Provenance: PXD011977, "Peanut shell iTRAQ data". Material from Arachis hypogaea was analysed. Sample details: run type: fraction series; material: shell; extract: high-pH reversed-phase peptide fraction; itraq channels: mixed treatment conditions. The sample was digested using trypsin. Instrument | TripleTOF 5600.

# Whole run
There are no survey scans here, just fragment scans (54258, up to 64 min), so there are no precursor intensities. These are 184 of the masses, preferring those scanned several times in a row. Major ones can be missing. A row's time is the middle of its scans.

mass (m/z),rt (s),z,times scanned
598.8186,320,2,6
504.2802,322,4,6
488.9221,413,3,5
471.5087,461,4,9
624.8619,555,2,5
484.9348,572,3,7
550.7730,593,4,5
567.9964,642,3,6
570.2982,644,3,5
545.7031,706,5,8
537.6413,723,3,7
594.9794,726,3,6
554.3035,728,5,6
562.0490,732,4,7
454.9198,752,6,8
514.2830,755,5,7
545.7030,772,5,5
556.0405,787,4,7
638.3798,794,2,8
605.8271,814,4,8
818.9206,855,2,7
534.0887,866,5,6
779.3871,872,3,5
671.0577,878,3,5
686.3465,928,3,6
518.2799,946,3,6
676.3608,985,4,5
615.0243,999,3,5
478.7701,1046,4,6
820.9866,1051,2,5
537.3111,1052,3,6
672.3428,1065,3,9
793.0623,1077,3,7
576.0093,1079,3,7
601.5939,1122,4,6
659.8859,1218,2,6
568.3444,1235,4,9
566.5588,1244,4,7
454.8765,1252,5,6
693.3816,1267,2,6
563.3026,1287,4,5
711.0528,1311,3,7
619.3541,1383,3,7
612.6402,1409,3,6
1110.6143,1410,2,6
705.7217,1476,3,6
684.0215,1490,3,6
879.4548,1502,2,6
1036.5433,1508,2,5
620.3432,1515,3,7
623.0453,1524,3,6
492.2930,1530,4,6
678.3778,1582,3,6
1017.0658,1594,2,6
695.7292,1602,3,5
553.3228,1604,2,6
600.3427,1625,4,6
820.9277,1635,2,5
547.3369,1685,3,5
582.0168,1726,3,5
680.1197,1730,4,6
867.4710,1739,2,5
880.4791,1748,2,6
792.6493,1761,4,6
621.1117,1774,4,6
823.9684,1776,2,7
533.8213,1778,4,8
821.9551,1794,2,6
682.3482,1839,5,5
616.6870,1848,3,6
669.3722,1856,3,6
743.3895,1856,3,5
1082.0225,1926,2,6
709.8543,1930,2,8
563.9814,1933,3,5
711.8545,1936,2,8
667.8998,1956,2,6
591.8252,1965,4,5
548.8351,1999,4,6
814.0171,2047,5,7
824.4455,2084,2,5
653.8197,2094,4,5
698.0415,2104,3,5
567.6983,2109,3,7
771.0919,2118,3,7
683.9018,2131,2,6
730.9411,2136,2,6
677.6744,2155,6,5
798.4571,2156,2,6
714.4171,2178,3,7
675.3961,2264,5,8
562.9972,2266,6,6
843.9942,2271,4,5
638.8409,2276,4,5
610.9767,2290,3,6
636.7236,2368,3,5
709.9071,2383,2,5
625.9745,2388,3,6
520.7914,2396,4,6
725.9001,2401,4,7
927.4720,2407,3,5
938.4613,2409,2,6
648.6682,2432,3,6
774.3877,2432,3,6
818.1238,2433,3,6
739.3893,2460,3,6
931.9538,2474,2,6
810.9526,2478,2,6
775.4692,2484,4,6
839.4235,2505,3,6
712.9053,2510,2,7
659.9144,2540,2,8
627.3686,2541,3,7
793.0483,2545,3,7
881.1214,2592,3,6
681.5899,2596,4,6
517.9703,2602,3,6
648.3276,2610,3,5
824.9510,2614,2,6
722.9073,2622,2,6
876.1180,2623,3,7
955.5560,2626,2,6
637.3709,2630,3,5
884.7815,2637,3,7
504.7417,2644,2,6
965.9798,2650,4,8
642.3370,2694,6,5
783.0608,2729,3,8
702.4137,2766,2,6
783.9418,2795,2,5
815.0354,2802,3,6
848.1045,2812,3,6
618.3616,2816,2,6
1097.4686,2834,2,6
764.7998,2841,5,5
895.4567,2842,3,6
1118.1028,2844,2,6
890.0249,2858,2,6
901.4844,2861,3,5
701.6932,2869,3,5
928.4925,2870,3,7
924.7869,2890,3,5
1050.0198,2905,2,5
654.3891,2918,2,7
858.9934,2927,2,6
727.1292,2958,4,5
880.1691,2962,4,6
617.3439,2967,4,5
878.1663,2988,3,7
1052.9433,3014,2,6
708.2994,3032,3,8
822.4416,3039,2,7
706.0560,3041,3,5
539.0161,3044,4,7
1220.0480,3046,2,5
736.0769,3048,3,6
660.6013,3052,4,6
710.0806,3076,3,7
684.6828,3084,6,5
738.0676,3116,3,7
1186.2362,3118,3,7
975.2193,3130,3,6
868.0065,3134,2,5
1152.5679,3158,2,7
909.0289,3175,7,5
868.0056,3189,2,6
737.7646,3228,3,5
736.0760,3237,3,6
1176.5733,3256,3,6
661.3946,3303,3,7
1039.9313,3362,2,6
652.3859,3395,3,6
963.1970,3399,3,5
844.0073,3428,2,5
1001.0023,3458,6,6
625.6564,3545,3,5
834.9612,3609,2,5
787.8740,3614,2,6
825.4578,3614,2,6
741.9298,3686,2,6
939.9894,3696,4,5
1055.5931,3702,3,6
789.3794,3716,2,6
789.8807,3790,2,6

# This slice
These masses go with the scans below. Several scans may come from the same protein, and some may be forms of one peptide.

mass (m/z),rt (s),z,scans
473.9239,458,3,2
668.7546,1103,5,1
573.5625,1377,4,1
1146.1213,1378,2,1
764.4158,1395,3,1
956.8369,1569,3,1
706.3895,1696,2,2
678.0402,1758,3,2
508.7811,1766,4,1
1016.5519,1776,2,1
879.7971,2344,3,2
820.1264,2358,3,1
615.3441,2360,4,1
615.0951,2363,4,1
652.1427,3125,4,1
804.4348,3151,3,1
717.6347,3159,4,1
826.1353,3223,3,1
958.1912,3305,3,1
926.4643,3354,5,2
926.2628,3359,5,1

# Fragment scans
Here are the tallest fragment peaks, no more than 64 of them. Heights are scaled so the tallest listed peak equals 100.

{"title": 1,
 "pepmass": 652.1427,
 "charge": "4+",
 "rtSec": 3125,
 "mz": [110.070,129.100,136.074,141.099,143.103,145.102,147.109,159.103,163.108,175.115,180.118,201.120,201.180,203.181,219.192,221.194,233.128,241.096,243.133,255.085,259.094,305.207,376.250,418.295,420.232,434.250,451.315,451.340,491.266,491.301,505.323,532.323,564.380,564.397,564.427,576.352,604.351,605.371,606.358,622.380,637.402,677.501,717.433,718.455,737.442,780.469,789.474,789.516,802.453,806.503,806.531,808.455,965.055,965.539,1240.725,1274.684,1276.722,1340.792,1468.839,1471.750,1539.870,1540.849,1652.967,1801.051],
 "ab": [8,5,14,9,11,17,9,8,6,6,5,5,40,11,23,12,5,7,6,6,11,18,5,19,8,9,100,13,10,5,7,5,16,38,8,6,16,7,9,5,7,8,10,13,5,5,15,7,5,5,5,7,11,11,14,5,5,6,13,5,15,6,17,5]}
Fragment assignments:
y1 451.315
y2 564.397
y4 806.531
b1 418.295
b2 505.323
b6 1240.725
b8 1468.839
b9 1539.870
b10 1652.967
Plausible peptides: {"[+304.2054]-ISTSDK[+304.2054]VEALFELIK[+304.2054]": "99%"}
Protein: Vacuolar protein sorting-associated protein 35 (Ahy_Scaffold1g107129, A0A444WUN3)

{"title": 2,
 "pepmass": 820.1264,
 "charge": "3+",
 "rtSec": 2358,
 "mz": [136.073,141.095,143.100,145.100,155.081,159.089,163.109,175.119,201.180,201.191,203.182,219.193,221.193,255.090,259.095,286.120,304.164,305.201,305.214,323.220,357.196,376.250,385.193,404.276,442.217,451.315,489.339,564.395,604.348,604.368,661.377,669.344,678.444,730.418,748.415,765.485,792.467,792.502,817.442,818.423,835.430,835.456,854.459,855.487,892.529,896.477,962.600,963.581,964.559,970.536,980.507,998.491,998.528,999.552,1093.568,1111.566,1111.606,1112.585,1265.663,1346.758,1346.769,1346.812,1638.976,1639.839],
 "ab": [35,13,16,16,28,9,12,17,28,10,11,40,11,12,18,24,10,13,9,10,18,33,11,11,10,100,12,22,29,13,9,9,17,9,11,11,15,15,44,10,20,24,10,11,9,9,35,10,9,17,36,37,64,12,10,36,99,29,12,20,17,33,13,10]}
Fragment assignments:
y1 451.315
y2 564.395
y3 678.444
y4 792.502
y6 962.600
y10 1346.769
y13++ 855.487
b1 376.250
b2 489.339
b3 604.368
b4 661.377
b5 748.415
b6 835.456
b7 998.491
b8 1111.606
b10 1265.663
b5-H2O 730.418
b6-H2O 817.442
b7-H2O 980.507
b8-H2O 1093.568
internal-PG 155.081
internal-PGM 286.120
internal-PGMV 385.193
imm(Y) 136.073
intact tag 305.214
Plausible peptides: {"[+304.2054]-ALDGSSYLPGMVGLNNIK[+304.2054] at M+1": "99%"}
Protein: U4/U6.U5 tri-snRNP-associated protein (Ahy_A06g030611, A0A445CWU3)

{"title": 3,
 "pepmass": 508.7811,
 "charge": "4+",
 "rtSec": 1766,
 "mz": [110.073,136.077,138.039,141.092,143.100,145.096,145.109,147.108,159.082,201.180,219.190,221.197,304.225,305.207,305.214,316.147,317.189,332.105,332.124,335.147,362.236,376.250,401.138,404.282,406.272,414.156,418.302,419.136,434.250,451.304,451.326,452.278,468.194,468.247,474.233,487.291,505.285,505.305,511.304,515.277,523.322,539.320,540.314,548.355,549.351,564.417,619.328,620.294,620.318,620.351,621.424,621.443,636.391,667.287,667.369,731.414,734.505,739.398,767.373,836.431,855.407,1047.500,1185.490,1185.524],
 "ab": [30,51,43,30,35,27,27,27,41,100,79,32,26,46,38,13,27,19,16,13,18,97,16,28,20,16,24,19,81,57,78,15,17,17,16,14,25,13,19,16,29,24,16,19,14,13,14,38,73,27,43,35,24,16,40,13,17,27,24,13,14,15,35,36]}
Fragment assignments:
y1 451.326
y3 621.424
y4 734.505
y7++ 539.320
b1 434.250
b2 505.285
b3 620.318
b4 767.373
b8 1185.524
b2-H2O 487.291
internal-TDD 332.105
internal-STDD 419.136
intact tag 305.214
Plausible peptides: {"[+304.2054]-EADFSTDDIILGK[+304.2054]": "99%"}
Protein: NAD-dependent epimerase/dehydratase domain-containing protein (Ahy_A02g009633, A0A445EHL4)

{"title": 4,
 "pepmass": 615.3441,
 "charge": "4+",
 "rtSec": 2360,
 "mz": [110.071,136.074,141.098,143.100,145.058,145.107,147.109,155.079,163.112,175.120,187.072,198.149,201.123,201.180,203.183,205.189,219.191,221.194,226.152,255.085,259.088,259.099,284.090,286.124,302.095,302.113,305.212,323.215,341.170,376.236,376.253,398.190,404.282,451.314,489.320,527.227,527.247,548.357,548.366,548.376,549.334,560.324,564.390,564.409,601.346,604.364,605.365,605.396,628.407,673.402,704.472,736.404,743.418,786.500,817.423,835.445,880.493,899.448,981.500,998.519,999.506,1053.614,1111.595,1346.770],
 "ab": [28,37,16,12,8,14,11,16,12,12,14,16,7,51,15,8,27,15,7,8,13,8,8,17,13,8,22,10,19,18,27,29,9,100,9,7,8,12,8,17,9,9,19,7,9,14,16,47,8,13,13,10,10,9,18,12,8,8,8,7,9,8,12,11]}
Fragment assignments:
y1 451.314
y2 564.409
y10 1346.770
b1 376.253
b3 604.364
b6 835.445
b7 998.519
b8 1111.595
b6-H2O 817.423
internal-PGM 286.124
imm(Y) 136.074
intact tag 305.212
b3 13C 605.365
Plausible peptides: {"[+304.2054]-ALDGSSYLPGMVGLNNIK[+304.2054] at M+1": "60%", "[+304.2054]-ALDGSSYLPGMVGLN[+0.9840]NIK[+304.2054]": "10%", "[+304.2054]-ALDGSSYLPGMVGLNN[+0.9840]IK[+304.2054]": "10%"}
Protein: U4/U6.U5 tri-snRNP-associated protein (Ahy_A06g030611, A0A445CWU3), if the peptide is right

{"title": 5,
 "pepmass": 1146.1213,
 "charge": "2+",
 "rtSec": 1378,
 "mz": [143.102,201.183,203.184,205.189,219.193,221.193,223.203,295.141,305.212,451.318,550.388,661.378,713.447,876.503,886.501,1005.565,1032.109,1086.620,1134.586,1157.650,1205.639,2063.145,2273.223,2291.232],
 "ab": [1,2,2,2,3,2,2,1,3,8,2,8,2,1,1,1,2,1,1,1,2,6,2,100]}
Fragment assignments:
y1 451.318
y2 550.388
y3 713.447
y4 876.503
y5 1005.565
y6 1134.586
y7 1205.639
y12 2063.145
b3 661.378
b5 886.501
b7 1086.620
b8 1157.650
precursor 2291.232
intact tag 305.212
Plausible peptides: {"[+42.0106]-ADK[+304.2054]PQSLAEEYYVK[+304.2054]": "99%"}
Protein: Cytochrome c oxidase subunit 6b-1 (Ahy_A07g036428, A0A445CG57)

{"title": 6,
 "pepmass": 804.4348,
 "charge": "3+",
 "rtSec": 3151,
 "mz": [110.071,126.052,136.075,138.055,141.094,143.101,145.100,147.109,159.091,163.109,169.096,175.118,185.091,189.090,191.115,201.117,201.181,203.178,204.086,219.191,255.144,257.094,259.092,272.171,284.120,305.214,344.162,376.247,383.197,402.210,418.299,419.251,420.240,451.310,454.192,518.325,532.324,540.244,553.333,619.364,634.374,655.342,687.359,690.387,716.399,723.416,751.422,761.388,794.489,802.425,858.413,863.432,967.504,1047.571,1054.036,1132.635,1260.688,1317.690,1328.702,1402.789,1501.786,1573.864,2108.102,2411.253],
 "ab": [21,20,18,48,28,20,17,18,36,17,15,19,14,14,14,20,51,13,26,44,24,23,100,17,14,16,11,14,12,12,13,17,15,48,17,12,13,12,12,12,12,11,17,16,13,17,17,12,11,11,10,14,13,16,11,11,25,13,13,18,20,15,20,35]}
Fragment assignments:
y1 175.118
y2 272.171
y4 532.324
y5 619.364
y6 690.387
b1 376.247
y2-NH3 255.144
y3-NH3 402.210
y7-NH3 802.425
y9-H2O 1047.571
b10-H2O 1328.702
intact tag 305.214
Plausible peptides: {"[+304.2054]-ASERDPSLVSVFEASLFPR": "90%"}
Protein: Importin N-terminal domain-containing protein (Ahy_A06g027687, A0A445CPG8)

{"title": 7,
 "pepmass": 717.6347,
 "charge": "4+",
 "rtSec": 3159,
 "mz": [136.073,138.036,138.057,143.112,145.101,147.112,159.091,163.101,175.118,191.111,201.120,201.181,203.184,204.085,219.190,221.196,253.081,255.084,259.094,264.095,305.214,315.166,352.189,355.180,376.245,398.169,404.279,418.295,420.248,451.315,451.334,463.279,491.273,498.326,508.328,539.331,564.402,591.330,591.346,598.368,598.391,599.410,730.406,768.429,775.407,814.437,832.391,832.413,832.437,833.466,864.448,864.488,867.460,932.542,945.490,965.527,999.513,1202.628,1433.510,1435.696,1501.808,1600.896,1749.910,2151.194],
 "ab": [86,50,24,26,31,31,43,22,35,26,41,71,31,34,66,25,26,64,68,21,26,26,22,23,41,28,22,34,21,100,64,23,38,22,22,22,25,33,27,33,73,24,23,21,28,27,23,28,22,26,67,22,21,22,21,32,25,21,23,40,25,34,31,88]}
Fragment assignments:
y1 451.315
y2 598.391
b1 376.245
b2 463.279
b3 591.346
b6 864.448
imm(Y) 136.073
intact tag 305.214
Plausible peptides: {"[+304.2054]-ASQASDYTSIN[+0.9840]GILGTANSIFK[+304.2054]": "40%"}
Protein: Importin N-terminal domain-containing protein (Ahy_A06g027687, A0A445CPG8), if the peptide is right

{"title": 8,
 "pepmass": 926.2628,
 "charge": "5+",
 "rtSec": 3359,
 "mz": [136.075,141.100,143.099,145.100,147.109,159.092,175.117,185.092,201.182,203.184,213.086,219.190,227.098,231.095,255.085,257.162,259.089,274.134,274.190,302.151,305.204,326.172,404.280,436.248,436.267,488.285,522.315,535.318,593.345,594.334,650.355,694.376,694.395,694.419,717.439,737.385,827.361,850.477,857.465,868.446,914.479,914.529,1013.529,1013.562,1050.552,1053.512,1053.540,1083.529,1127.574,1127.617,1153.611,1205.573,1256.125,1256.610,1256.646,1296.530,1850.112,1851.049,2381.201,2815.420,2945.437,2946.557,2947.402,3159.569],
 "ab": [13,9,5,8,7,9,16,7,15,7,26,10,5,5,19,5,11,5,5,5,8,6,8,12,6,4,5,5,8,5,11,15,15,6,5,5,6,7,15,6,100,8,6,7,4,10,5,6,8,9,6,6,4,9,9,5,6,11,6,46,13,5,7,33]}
Fragment assignments: none made
Plausible peptides: unknown

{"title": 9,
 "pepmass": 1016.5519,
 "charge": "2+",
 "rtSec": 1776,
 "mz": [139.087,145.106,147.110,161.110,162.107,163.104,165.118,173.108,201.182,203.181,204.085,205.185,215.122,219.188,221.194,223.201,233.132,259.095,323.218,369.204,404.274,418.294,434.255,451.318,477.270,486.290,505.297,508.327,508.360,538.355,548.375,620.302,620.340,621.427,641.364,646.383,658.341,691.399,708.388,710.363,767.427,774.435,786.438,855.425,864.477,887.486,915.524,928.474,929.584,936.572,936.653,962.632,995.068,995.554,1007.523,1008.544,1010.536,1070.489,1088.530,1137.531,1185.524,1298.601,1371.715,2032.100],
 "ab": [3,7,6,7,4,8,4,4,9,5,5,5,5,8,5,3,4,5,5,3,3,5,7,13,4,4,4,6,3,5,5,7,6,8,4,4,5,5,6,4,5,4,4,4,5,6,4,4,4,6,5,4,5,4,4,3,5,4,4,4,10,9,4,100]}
The same neutral mass as scan 3, at another charge and at about the same time. The peaks in common include scan 3's b1, b2, b8, y1 and y3.
Fragment assignments:
y1 451.318
y3 621.427
y6 962.632
b1 434.255
b2 505.297
b7 1070.489
b8 1185.524
b9 1298.601
precursor 2032.100
Plausible peptides: {"[+304.2054]-EADFSTDDIILGK[+304.2054]": "90%"}
Protein: NAD-dependent epimerase/dehydratase domain-containing protein (Ahy_A02g009633, A0A445EHL4)

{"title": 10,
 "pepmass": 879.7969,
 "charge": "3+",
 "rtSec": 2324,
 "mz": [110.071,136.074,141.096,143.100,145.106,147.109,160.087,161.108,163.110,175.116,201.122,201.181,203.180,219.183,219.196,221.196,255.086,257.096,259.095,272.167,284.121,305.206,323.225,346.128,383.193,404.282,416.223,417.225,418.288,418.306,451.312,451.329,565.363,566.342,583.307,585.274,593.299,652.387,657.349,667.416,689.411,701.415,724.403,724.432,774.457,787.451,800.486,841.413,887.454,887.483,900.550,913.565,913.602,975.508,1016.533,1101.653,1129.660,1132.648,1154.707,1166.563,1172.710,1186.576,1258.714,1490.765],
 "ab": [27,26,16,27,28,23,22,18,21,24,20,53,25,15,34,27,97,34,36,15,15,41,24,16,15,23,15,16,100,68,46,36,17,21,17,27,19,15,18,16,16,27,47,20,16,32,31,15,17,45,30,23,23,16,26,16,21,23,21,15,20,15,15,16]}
Fragment assignments:
y1 451.312
y2 566.342
y4 724.403
y5 887.483
y6 1016.533
b4 701.415
b5 800.486
b6 913.565
b8 1129.660
b11-H2O 1490.765
a8 1101.653
imm(Y) 136.074
Plausible peptides: {"[+304.2054]-LPGEVISEEYSLEYGTDK[+304.2054]": "99%"}
Protein: adenine phosphoribosyltransferase (Ahy_A07g033117, A0A445C8I1)

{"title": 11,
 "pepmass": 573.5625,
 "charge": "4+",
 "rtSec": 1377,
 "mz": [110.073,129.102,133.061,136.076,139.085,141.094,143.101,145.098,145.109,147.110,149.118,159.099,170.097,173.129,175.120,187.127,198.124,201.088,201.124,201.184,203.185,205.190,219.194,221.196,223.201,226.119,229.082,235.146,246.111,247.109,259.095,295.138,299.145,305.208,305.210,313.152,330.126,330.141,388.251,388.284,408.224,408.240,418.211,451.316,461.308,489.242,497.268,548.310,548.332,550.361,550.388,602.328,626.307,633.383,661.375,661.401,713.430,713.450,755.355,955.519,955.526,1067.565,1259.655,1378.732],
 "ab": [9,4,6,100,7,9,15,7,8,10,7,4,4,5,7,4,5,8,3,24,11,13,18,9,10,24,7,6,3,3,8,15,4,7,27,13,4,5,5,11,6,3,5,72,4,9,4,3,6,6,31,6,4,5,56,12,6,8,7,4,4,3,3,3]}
Same neutral mass as scan 5, in a different charge state and at about the same time. Shared peaks include that scan's b3, y1, y2 and y3.
Fragment assignments:
y1 451.316
y2 550.388
y3 713.450
b2 229.082
b3 661.375
b6-H2O 955.519
a2 201.088
a3 633.383
internal-SL-CO 173.129
internal-PQ-CO 198.124
internal-SL 201.124
internal-PQ 226.119
internal-PQS-H2O 295.138
internal-PQS 313.152
internal-PQSLA 497.268
internal-DK[+304.2054] 548.332
imm(Y) 136.076
intact tag 305.210
Plausible peptides: {"[+42.0106]-ADK[+304.2054]PQSLAEEYYVK[+304.2054]": "90%"}
Protein: Cytochrome c oxidase subunit 6b-1 (Ahy_A07g036428, A0A445CG57)

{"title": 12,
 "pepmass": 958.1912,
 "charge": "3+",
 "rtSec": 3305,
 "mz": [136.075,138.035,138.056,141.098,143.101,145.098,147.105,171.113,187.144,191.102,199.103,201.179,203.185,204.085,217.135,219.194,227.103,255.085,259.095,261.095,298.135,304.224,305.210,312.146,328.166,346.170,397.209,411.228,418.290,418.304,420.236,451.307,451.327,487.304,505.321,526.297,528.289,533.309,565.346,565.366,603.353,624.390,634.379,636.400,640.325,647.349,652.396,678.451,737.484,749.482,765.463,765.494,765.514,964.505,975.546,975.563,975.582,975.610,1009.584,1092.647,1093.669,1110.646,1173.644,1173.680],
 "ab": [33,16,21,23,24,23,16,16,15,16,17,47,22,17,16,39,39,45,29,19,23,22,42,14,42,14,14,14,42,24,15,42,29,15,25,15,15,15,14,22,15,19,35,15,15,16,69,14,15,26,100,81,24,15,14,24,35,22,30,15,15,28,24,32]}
Fragment assignments:
y1 451.327
y2 565.366
y3 678.451
y4 749.482
y6 975.582
y8 1173.680
b1 418.290
b2 505.321
b3 652.396
b4 765.494
b6 1009.584
b7 1110.646
b3-H2O 634.379
b7-H2O 1092.647
a3 624.390
a4 737.484
Plausible peptides: {"[+304.2054]-LSFLPFTIDTMEPTPEAINK[+304.2054]": "99%"}
Protein: RNA-binding protein (Ahy_A09g046419, A0A445BPR3)

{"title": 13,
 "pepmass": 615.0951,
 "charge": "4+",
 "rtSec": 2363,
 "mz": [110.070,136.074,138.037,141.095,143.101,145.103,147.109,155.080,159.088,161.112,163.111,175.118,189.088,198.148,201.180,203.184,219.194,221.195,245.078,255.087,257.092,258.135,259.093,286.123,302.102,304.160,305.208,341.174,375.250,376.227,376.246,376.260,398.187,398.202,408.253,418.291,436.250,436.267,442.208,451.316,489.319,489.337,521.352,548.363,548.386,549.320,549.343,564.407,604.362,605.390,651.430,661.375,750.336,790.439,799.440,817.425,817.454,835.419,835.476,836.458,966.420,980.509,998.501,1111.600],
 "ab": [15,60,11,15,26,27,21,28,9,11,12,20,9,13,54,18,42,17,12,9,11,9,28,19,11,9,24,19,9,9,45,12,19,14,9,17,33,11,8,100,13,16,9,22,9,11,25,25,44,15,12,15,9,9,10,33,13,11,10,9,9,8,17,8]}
Fragment assignments:
y1 451.316
y2 564.407
b1 376.246
b2 489.337
b3 604.362
b4 661.375
b7 998.501
b8 1111.600
b6-H2O 817.425
b7-H2O 980.509
internal-PGM 286.123
internal-PGMVG 442.208
imm(Y) 136.074
Plausible peptides: {"[+304.2054]-ALDGSSYLPGMVGLNNIK[+304.2054]": "90%"}
Protein: U4/U6.U5 tri-snRNP-associated protein (Ahy_A06g030611, A0A445CWU3)

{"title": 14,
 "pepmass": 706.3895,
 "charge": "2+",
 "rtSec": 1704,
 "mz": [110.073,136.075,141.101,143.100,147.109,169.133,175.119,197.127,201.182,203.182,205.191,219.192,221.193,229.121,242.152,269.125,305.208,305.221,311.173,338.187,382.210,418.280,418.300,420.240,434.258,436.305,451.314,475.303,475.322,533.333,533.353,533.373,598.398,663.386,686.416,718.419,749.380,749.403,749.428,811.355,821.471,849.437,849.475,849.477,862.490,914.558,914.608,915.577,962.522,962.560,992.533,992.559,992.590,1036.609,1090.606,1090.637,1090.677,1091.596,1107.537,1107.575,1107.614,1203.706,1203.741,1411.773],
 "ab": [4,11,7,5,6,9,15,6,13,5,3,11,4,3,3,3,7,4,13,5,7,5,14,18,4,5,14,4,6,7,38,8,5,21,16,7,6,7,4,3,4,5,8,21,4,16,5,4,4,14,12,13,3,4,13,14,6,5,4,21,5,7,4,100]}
Fragment assignments:
y1 175.119
y5 663.386
y8 992.533
b1 420.240
b4 749.403
b5 862.490
b7-H2O 1090.606
precursor 1411.773
Plausible peptides: {"[+304.2054]-DTIDLFVER": "90%"}
Protein: adenine phosphoribosyltransferase (Ahy_A07g033117, A0A445C8I1)

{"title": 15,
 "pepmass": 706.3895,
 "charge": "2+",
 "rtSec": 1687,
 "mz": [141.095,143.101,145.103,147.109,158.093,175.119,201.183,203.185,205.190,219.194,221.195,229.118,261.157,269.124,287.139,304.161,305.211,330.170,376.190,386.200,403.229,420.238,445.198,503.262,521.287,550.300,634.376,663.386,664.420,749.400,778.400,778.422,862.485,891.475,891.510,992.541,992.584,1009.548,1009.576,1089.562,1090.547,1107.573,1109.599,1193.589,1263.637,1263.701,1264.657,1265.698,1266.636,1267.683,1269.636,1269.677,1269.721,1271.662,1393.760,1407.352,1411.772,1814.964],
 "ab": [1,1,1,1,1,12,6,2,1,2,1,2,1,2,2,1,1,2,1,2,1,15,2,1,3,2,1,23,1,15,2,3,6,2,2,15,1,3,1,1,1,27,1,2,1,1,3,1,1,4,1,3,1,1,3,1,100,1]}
The same precursor as scan 14 and at about the same time. The peaks in common include scan 14's b1, b4, b5, y1, y5 and y8.
Fragment assignments:
y1 175.119
y2 304.161
y3 403.229
y4 550.300
y5 663.386
y6 778.400
y7 891.510
y8 992.541
b1 420.238
b2 521.287
b3 634.376
b4 749.400
b5 862.485
b6 1009.548
y1-NH3 158.093
y2-NH3 287.139
y3-NH3 386.200
precursor 1411.772
internal-DLF 376.190
intact tag 305.211
Plausible peptides: {"[+304.2054]-DTIDLFVER": "99%"}
Protein: adenine phosphoribosyltransferase (Ahy_A07g033117, A0A445C8I1)

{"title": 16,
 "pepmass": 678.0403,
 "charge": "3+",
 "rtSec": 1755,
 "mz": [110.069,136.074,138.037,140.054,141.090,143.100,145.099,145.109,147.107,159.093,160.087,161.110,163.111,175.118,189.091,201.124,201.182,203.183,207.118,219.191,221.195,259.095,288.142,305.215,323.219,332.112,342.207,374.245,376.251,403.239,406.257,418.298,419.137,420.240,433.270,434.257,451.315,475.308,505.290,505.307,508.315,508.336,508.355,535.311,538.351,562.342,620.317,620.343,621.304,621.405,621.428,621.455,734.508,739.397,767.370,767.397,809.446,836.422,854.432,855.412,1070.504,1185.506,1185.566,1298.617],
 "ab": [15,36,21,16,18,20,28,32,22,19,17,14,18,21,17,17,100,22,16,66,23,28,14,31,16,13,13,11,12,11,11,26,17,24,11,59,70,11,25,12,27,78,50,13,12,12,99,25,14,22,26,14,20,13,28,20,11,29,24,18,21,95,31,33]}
The same neutral mass as scan 3, in a different charge state and at about the same time. Shared peaks include that scan's b1, b2, b3, b8, y1, y3 and y4.
Fragment assignments:
y1 451.315
y2 508.336
y3 621.428
y4 734.508
b1 434.257
b2 505.290
b3 620.317
b4 767.397
b5 854.432
b7 1070.504
b8 1185.506
b9 1298.617
b5-H2O 836.422
a1 406.257
a4 739.397
internal-TDD 332.112
intact tag 305.215
Plausible peptides: {"[+304.2054]-EADFSTDDIILGK[+304.2054]": "99%"}
Protein: NAD-dependent epimerase/dehydratase domain-containing protein (Ahy_A02g009633, A0A445EHL4)

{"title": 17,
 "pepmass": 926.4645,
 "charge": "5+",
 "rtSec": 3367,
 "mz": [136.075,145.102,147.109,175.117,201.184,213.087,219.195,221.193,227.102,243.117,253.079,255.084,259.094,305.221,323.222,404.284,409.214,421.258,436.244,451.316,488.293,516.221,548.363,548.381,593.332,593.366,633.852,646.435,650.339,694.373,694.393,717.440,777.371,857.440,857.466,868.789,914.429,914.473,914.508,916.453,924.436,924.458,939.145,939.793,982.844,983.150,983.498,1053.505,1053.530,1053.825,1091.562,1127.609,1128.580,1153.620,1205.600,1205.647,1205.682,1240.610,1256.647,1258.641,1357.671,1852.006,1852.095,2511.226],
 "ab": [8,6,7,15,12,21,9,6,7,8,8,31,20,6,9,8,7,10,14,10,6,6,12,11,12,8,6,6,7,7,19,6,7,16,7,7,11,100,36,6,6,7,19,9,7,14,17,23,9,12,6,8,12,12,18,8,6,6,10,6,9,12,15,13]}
Fragment assignments:
y1 175.117
y3 421.258
y5 593.332
y6 694.393
y7 857.440
y8 914.473
y11 1256.647
y12 1357.671
b3 650.339
b22+++ 939.145
b25+++ 1053.505
imm(Y) 136.075
Plausible peptides: {"[+304.2054]-MVDSIVTLLSRPEQDRAEEEPDMPDITENVGYTATFVR": "90%"}
Protein: Importin N-terminal domain-containing protein (Ahy_A06g027687, A0A445CPG8)

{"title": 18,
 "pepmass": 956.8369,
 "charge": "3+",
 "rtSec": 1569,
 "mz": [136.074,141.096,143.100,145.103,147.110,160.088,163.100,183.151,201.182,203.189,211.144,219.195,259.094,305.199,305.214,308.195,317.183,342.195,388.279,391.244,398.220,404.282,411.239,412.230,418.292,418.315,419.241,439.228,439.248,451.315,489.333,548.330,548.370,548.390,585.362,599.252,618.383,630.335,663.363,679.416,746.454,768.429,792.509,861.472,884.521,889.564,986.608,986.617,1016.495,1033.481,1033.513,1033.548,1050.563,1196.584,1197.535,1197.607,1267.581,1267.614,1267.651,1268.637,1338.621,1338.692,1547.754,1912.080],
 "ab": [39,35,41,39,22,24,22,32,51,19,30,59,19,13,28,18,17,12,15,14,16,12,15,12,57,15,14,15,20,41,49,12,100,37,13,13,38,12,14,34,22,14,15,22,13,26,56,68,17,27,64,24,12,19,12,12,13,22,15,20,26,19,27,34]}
Fragment assignments:
y1 451.315
y2 548.370
y3 679.416
y4 792.509
y5 889.564
y6 986.608
b1 418.292
b2 489.333
b3 618.383
b5 861.472
b7 1033.513
b8 1196.584
b9 1267.614
b10 1338.621
b7-NH3 1016.495
imm(Y) 136.074
intact tag 305.214
Plausible peptides: {"[+304.2054]-IAEQN[+0.9840]GDYAATGSVAEPPLMPK[+304.2054]": "95%"}
Protein: Protease Do-like PDZ domain-containing protein (Ahy_A06g030005, A0A445CUW9)

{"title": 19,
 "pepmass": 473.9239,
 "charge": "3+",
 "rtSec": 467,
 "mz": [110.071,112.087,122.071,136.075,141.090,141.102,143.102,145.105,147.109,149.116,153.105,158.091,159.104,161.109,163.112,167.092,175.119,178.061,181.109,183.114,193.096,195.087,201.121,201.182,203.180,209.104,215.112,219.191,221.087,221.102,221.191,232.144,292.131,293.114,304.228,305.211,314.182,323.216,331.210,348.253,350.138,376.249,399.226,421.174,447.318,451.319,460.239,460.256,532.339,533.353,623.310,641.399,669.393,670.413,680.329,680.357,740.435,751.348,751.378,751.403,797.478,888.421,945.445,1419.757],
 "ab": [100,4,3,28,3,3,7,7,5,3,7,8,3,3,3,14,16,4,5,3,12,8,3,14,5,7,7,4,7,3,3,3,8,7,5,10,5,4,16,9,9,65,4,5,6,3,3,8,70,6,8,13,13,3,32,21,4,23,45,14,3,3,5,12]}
Fragment assignments: none made
Plausible peptides: unidentified

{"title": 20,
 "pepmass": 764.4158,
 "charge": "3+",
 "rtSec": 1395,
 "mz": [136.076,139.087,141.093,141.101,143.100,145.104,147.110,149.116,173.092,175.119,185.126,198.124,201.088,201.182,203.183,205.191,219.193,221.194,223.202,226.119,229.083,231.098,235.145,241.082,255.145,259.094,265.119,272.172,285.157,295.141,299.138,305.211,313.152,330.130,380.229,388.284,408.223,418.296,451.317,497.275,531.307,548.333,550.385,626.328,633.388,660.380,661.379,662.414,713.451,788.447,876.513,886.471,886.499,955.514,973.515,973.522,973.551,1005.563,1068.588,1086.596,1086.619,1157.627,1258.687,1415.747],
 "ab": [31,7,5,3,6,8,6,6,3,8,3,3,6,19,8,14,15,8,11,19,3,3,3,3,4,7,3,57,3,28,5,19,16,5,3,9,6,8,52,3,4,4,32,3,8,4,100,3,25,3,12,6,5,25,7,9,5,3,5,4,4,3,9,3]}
Same neutral mass as scan 5, at another charge and at about the same time. Shared peaks include scan 5's b5, b7, b8, y1, y2, y3, y4 and y5.
Fragment assignments:
y1 451.317
y2 550.385
y3 713.451
y4 876.513
y5 1005.563
b2 229.083
b3 661.379
b5 886.499
b6 973.522
b7 1086.619
b8 1157.627
b10 1415.747
b6-H2O 955.514
b7-H2O 1068.588
a2 201.088
a3 633.388
internal-PQ-CO 198.124
internal-PQ 226.119
internal-EE-CO 231.098
internal-EE-H2O 241.082
internal-EE 259.094
internal-PQS-H2O 295.141
internal-PQS 313.152
internal-AEE 330.130
internal-PQSLA 497.275
internal-DK[+304.2054] 548.333
imm(Y) 136.076
intact tag 305.211
Plausible peptides: {"[+42.0106]-ADK[+304.2054]PQSLAEEYYVK[+304.2054]": "99%"}
Protein: Cytochrome c oxidase subunit 6b-1 (Ahy_A07g036428, A0A445CG57)

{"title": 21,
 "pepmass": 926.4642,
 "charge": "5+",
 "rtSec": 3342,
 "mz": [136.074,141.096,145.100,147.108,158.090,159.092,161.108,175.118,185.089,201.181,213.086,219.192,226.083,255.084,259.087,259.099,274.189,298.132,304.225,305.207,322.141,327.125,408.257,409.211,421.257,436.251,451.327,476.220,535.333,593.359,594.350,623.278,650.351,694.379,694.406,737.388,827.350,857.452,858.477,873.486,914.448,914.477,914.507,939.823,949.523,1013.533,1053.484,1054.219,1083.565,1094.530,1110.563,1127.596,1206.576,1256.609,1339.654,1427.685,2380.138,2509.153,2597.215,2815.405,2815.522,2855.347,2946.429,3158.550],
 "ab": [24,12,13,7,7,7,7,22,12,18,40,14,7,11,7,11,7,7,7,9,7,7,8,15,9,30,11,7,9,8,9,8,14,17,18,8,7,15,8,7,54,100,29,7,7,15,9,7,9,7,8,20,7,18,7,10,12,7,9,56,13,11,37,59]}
The same precursor as scan 17 and at about the same time. Recurring here: that scan's b3, y1, y3, y6, y7 and y8.
Fragment assignments:
y1 175.118
y2 274.189
y3 421.257
y6 694.379
y7 857.452
y8 914.477
y9 1013.533
y10 1127.596
y11 1256.609
b1 436.251
b3 650.351
b4 737.388
b6 949.523
b13++ 873.486
b22 2815.405
b23 2946.429
b25 3158.550
y1-NH3 158.090
y10-NH3 1110.563
y12-H2O 1339.654
a1 408.257
internal-PD 213.086
internal-GYT 322.141
imm(Y) 136.074
Plausible peptides: {"[+304.2054]-MVDSIVTLLSRPEQDRAEEEPDMPDITENVGYTATFVR": "90%"}
Protein: Importin N-terminal domain-containing protein (Ahy_A06g027687, A0A445CPG8)

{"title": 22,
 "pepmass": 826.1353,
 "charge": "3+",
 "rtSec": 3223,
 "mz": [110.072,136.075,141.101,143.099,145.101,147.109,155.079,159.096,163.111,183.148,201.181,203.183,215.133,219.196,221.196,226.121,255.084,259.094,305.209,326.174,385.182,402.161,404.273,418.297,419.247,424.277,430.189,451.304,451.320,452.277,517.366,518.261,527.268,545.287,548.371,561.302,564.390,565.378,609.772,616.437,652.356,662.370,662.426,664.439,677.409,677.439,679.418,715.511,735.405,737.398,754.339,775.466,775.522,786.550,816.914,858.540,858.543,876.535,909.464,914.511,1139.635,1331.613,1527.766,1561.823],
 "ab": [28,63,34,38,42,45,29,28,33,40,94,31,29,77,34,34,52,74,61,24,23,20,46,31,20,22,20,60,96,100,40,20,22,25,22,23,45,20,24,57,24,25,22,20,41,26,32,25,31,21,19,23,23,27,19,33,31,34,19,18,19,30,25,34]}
Fragment assignments:
y1 451.320
y2 564.390
y3 679.418
b1 452.277
b3 662.426
b5 876.535
y8-NH3++ 561.302
b5-H2O 858.540
a1 424.277
imm(Y) 136.075
intact tag 305.209
Plausible peptides: {"[+304.2054]-FPIITFVDTPGAYADLK[+304.2054]": "30%"}
Protein: acetyl-CoA carboxytransferase (Ahy_A04g018311, A0A445DDG8), if the peptide is right

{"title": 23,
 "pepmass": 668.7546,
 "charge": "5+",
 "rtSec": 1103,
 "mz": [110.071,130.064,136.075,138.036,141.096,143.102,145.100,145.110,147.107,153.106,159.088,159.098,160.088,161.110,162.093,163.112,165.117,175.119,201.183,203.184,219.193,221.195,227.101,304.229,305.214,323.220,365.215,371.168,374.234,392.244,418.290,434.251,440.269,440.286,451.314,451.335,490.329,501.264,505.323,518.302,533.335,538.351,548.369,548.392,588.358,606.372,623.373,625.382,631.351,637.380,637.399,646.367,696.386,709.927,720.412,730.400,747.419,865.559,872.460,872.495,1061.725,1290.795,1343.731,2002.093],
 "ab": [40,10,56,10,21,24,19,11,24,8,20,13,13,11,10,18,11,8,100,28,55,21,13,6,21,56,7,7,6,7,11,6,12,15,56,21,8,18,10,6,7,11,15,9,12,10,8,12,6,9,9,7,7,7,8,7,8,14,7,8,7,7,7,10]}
Fragment assignments:
y1 451.314
y2 538.351
y3 625.382
b3 865.559
b7 1290.795
b8++ 709.927
b7-NH3++ 637.399
imm(Y) 136.075
Plausible peptides: {"[+304.2054]-GK[+304.2054]APVTQQLPGESDSDYADFSSK[+304.2054]": "90%"}
Protein: NAD-dependent epimerase/dehydratase domain-containing protein (Ahy_A02g009633, A0A445EHL4)

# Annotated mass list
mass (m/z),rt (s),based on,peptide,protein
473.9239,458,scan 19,unknown,-
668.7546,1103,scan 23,[+304.2054]-GK[+304.2054]APVTQQLPGESDSDYADFSSK[+304.2054],NAD-dependent epimerase/dehydratase domain-containing protein (A0A445EHL4)
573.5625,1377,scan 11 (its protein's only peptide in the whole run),[+42.0106]-ADK[+304.2054]PQSLAEEYYVK[+304.2054],Cytochrome c oxidase subunit 6b-1 (A0A445CG57) (rests on one peptide)
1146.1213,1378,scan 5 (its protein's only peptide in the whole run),[+42.0106]-ADK[+304.2054]PQSLAEEYYVK[+304.2054],Cytochrome c oxidase subunit 6b-1 (A0A445CG57) (rests on one peptide)
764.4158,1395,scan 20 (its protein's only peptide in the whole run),[+42.0106]-ADK[+304.2054]PQSLAEEYYVK[+304.2054],Cytochrome c oxidase subunit 6b-1 (A0A445CG57) (rests on one peptide)
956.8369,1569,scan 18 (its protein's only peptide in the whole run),[+304.2054]-IAEQN[+0.9840]GDYAATGSVAEPPLMPK[+304.2054],Protease Do-like PDZ domain-containing protein (A0A445CUW9) (rests on one peptide)
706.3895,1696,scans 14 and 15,[+304.2054]-DTIDLFVER,adenine phosphoribosyltransferase (A0A445C8I1)
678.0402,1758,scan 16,[+304.2054]-EADFSTDDIILGK[+304.2054],NAD-dependent epimerase/dehydratase domain-containing protein (A0A445EHL4)
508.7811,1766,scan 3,[+304.2054]-EADFSTDDIILGK[+304.2054],NAD-dependent epimerase/dehydratase domain-containing protein (A0A445EHL4)
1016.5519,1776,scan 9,[+304.2054]-EADFSTDDIILGK[+304.2054],NAD-dependent epimerase/dehydratase domain-containing protein (A0A445EHL4)
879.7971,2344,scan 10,[+304.2054]-LPGEVISEEYSLEYGTDK[+304.2054],adenine phosphoribosyltransferase (A0A445C8I1)
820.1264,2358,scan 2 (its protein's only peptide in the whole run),[+304.2054]-ALDGSSYLPGMVGLNNIK[+304.2054] at M+1,U4/U6.U5 tri-snRNP-associated protein (A0A445CWU3) (rests on one peptide)
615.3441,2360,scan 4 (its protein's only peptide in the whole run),[+304.2054]-ALDGSSYLPGMVGLNNIK[+304.2054] at M+1 (uncertain),"U4/U6.U5 tri-snRNP-associated protein (A0A445CWU3), if the peptide is right (rests on one peptide)"
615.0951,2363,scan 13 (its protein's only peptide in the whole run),[+304.2054]-ALDGSSYLPGMVGLNNIK[+304.2054],U4/U6.U5 tri-snRNP-associated protein (A0A445CWU3) (rests on one peptide)
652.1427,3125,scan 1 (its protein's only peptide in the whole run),[+304.2054]-ISTSDK[+304.2054]VEALFELIK[+304.2054],Vacuolar protein sorting-associated protein 35 (A0A444WUN3) (rests on one peptide)
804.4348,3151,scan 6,[+304.2054]-ASERDPSLVSVFEASLFPR,Importin N-terminal domain-containing protein (A0A445CPG8)
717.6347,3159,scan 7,[+304.2054]-ASQASDYTSIN[+0.9840]GILGTANSIFK[+304.2054] (only a guess),"Importin N-terminal domain-containing protein (A0A445CPG8), if the peptide is right"
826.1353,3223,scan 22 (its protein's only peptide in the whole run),[+304.2054]-FPIITFVDTPGAYADLK[+304.2054] (only a guess),"acetyl-CoA carboxytransferase (A0A445DDG8), if the peptide is right (rests on one peptide)"
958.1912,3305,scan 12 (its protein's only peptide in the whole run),[+304.2054]-LSFLPFTIDTMEPTPEAINK[+304.2054],RNA-binding protein (A0A445BPR3) (rests on one peptide)
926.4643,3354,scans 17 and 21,[+304.2054]-MVDSIVTLLSRPEQDRAEEEPDMPDITENVGYTATFVR,Importin N-terminal domain-containing protein (A0A445CPG8)
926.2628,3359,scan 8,unknown,-

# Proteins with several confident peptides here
- Scans 3, 9, 16 and 23: 2 peptides of NAD-dependent epimerase/dehydratase domain-containing protein (Ahy_A02g009633, A0A445EHL4). These scans cover residues 92-114 and 367-379 of its 384 residues.
- Scans 6, 17 and 21: 2 peptides of Importin N-terminal domain-containing protein (Ahy_A06g027687, A0A445CPG8). These scans cover residues 638-656 and 875-912 of its 977 residues. Scan 7 may belong here too.
- Scans 10, 14 and 15: 2 peptides of adenine phosphoribosyltransferase (Ahy_A07g033117, A0A445C8I1). These scans cover residues 135-143 and 183-200 of its 327 residues.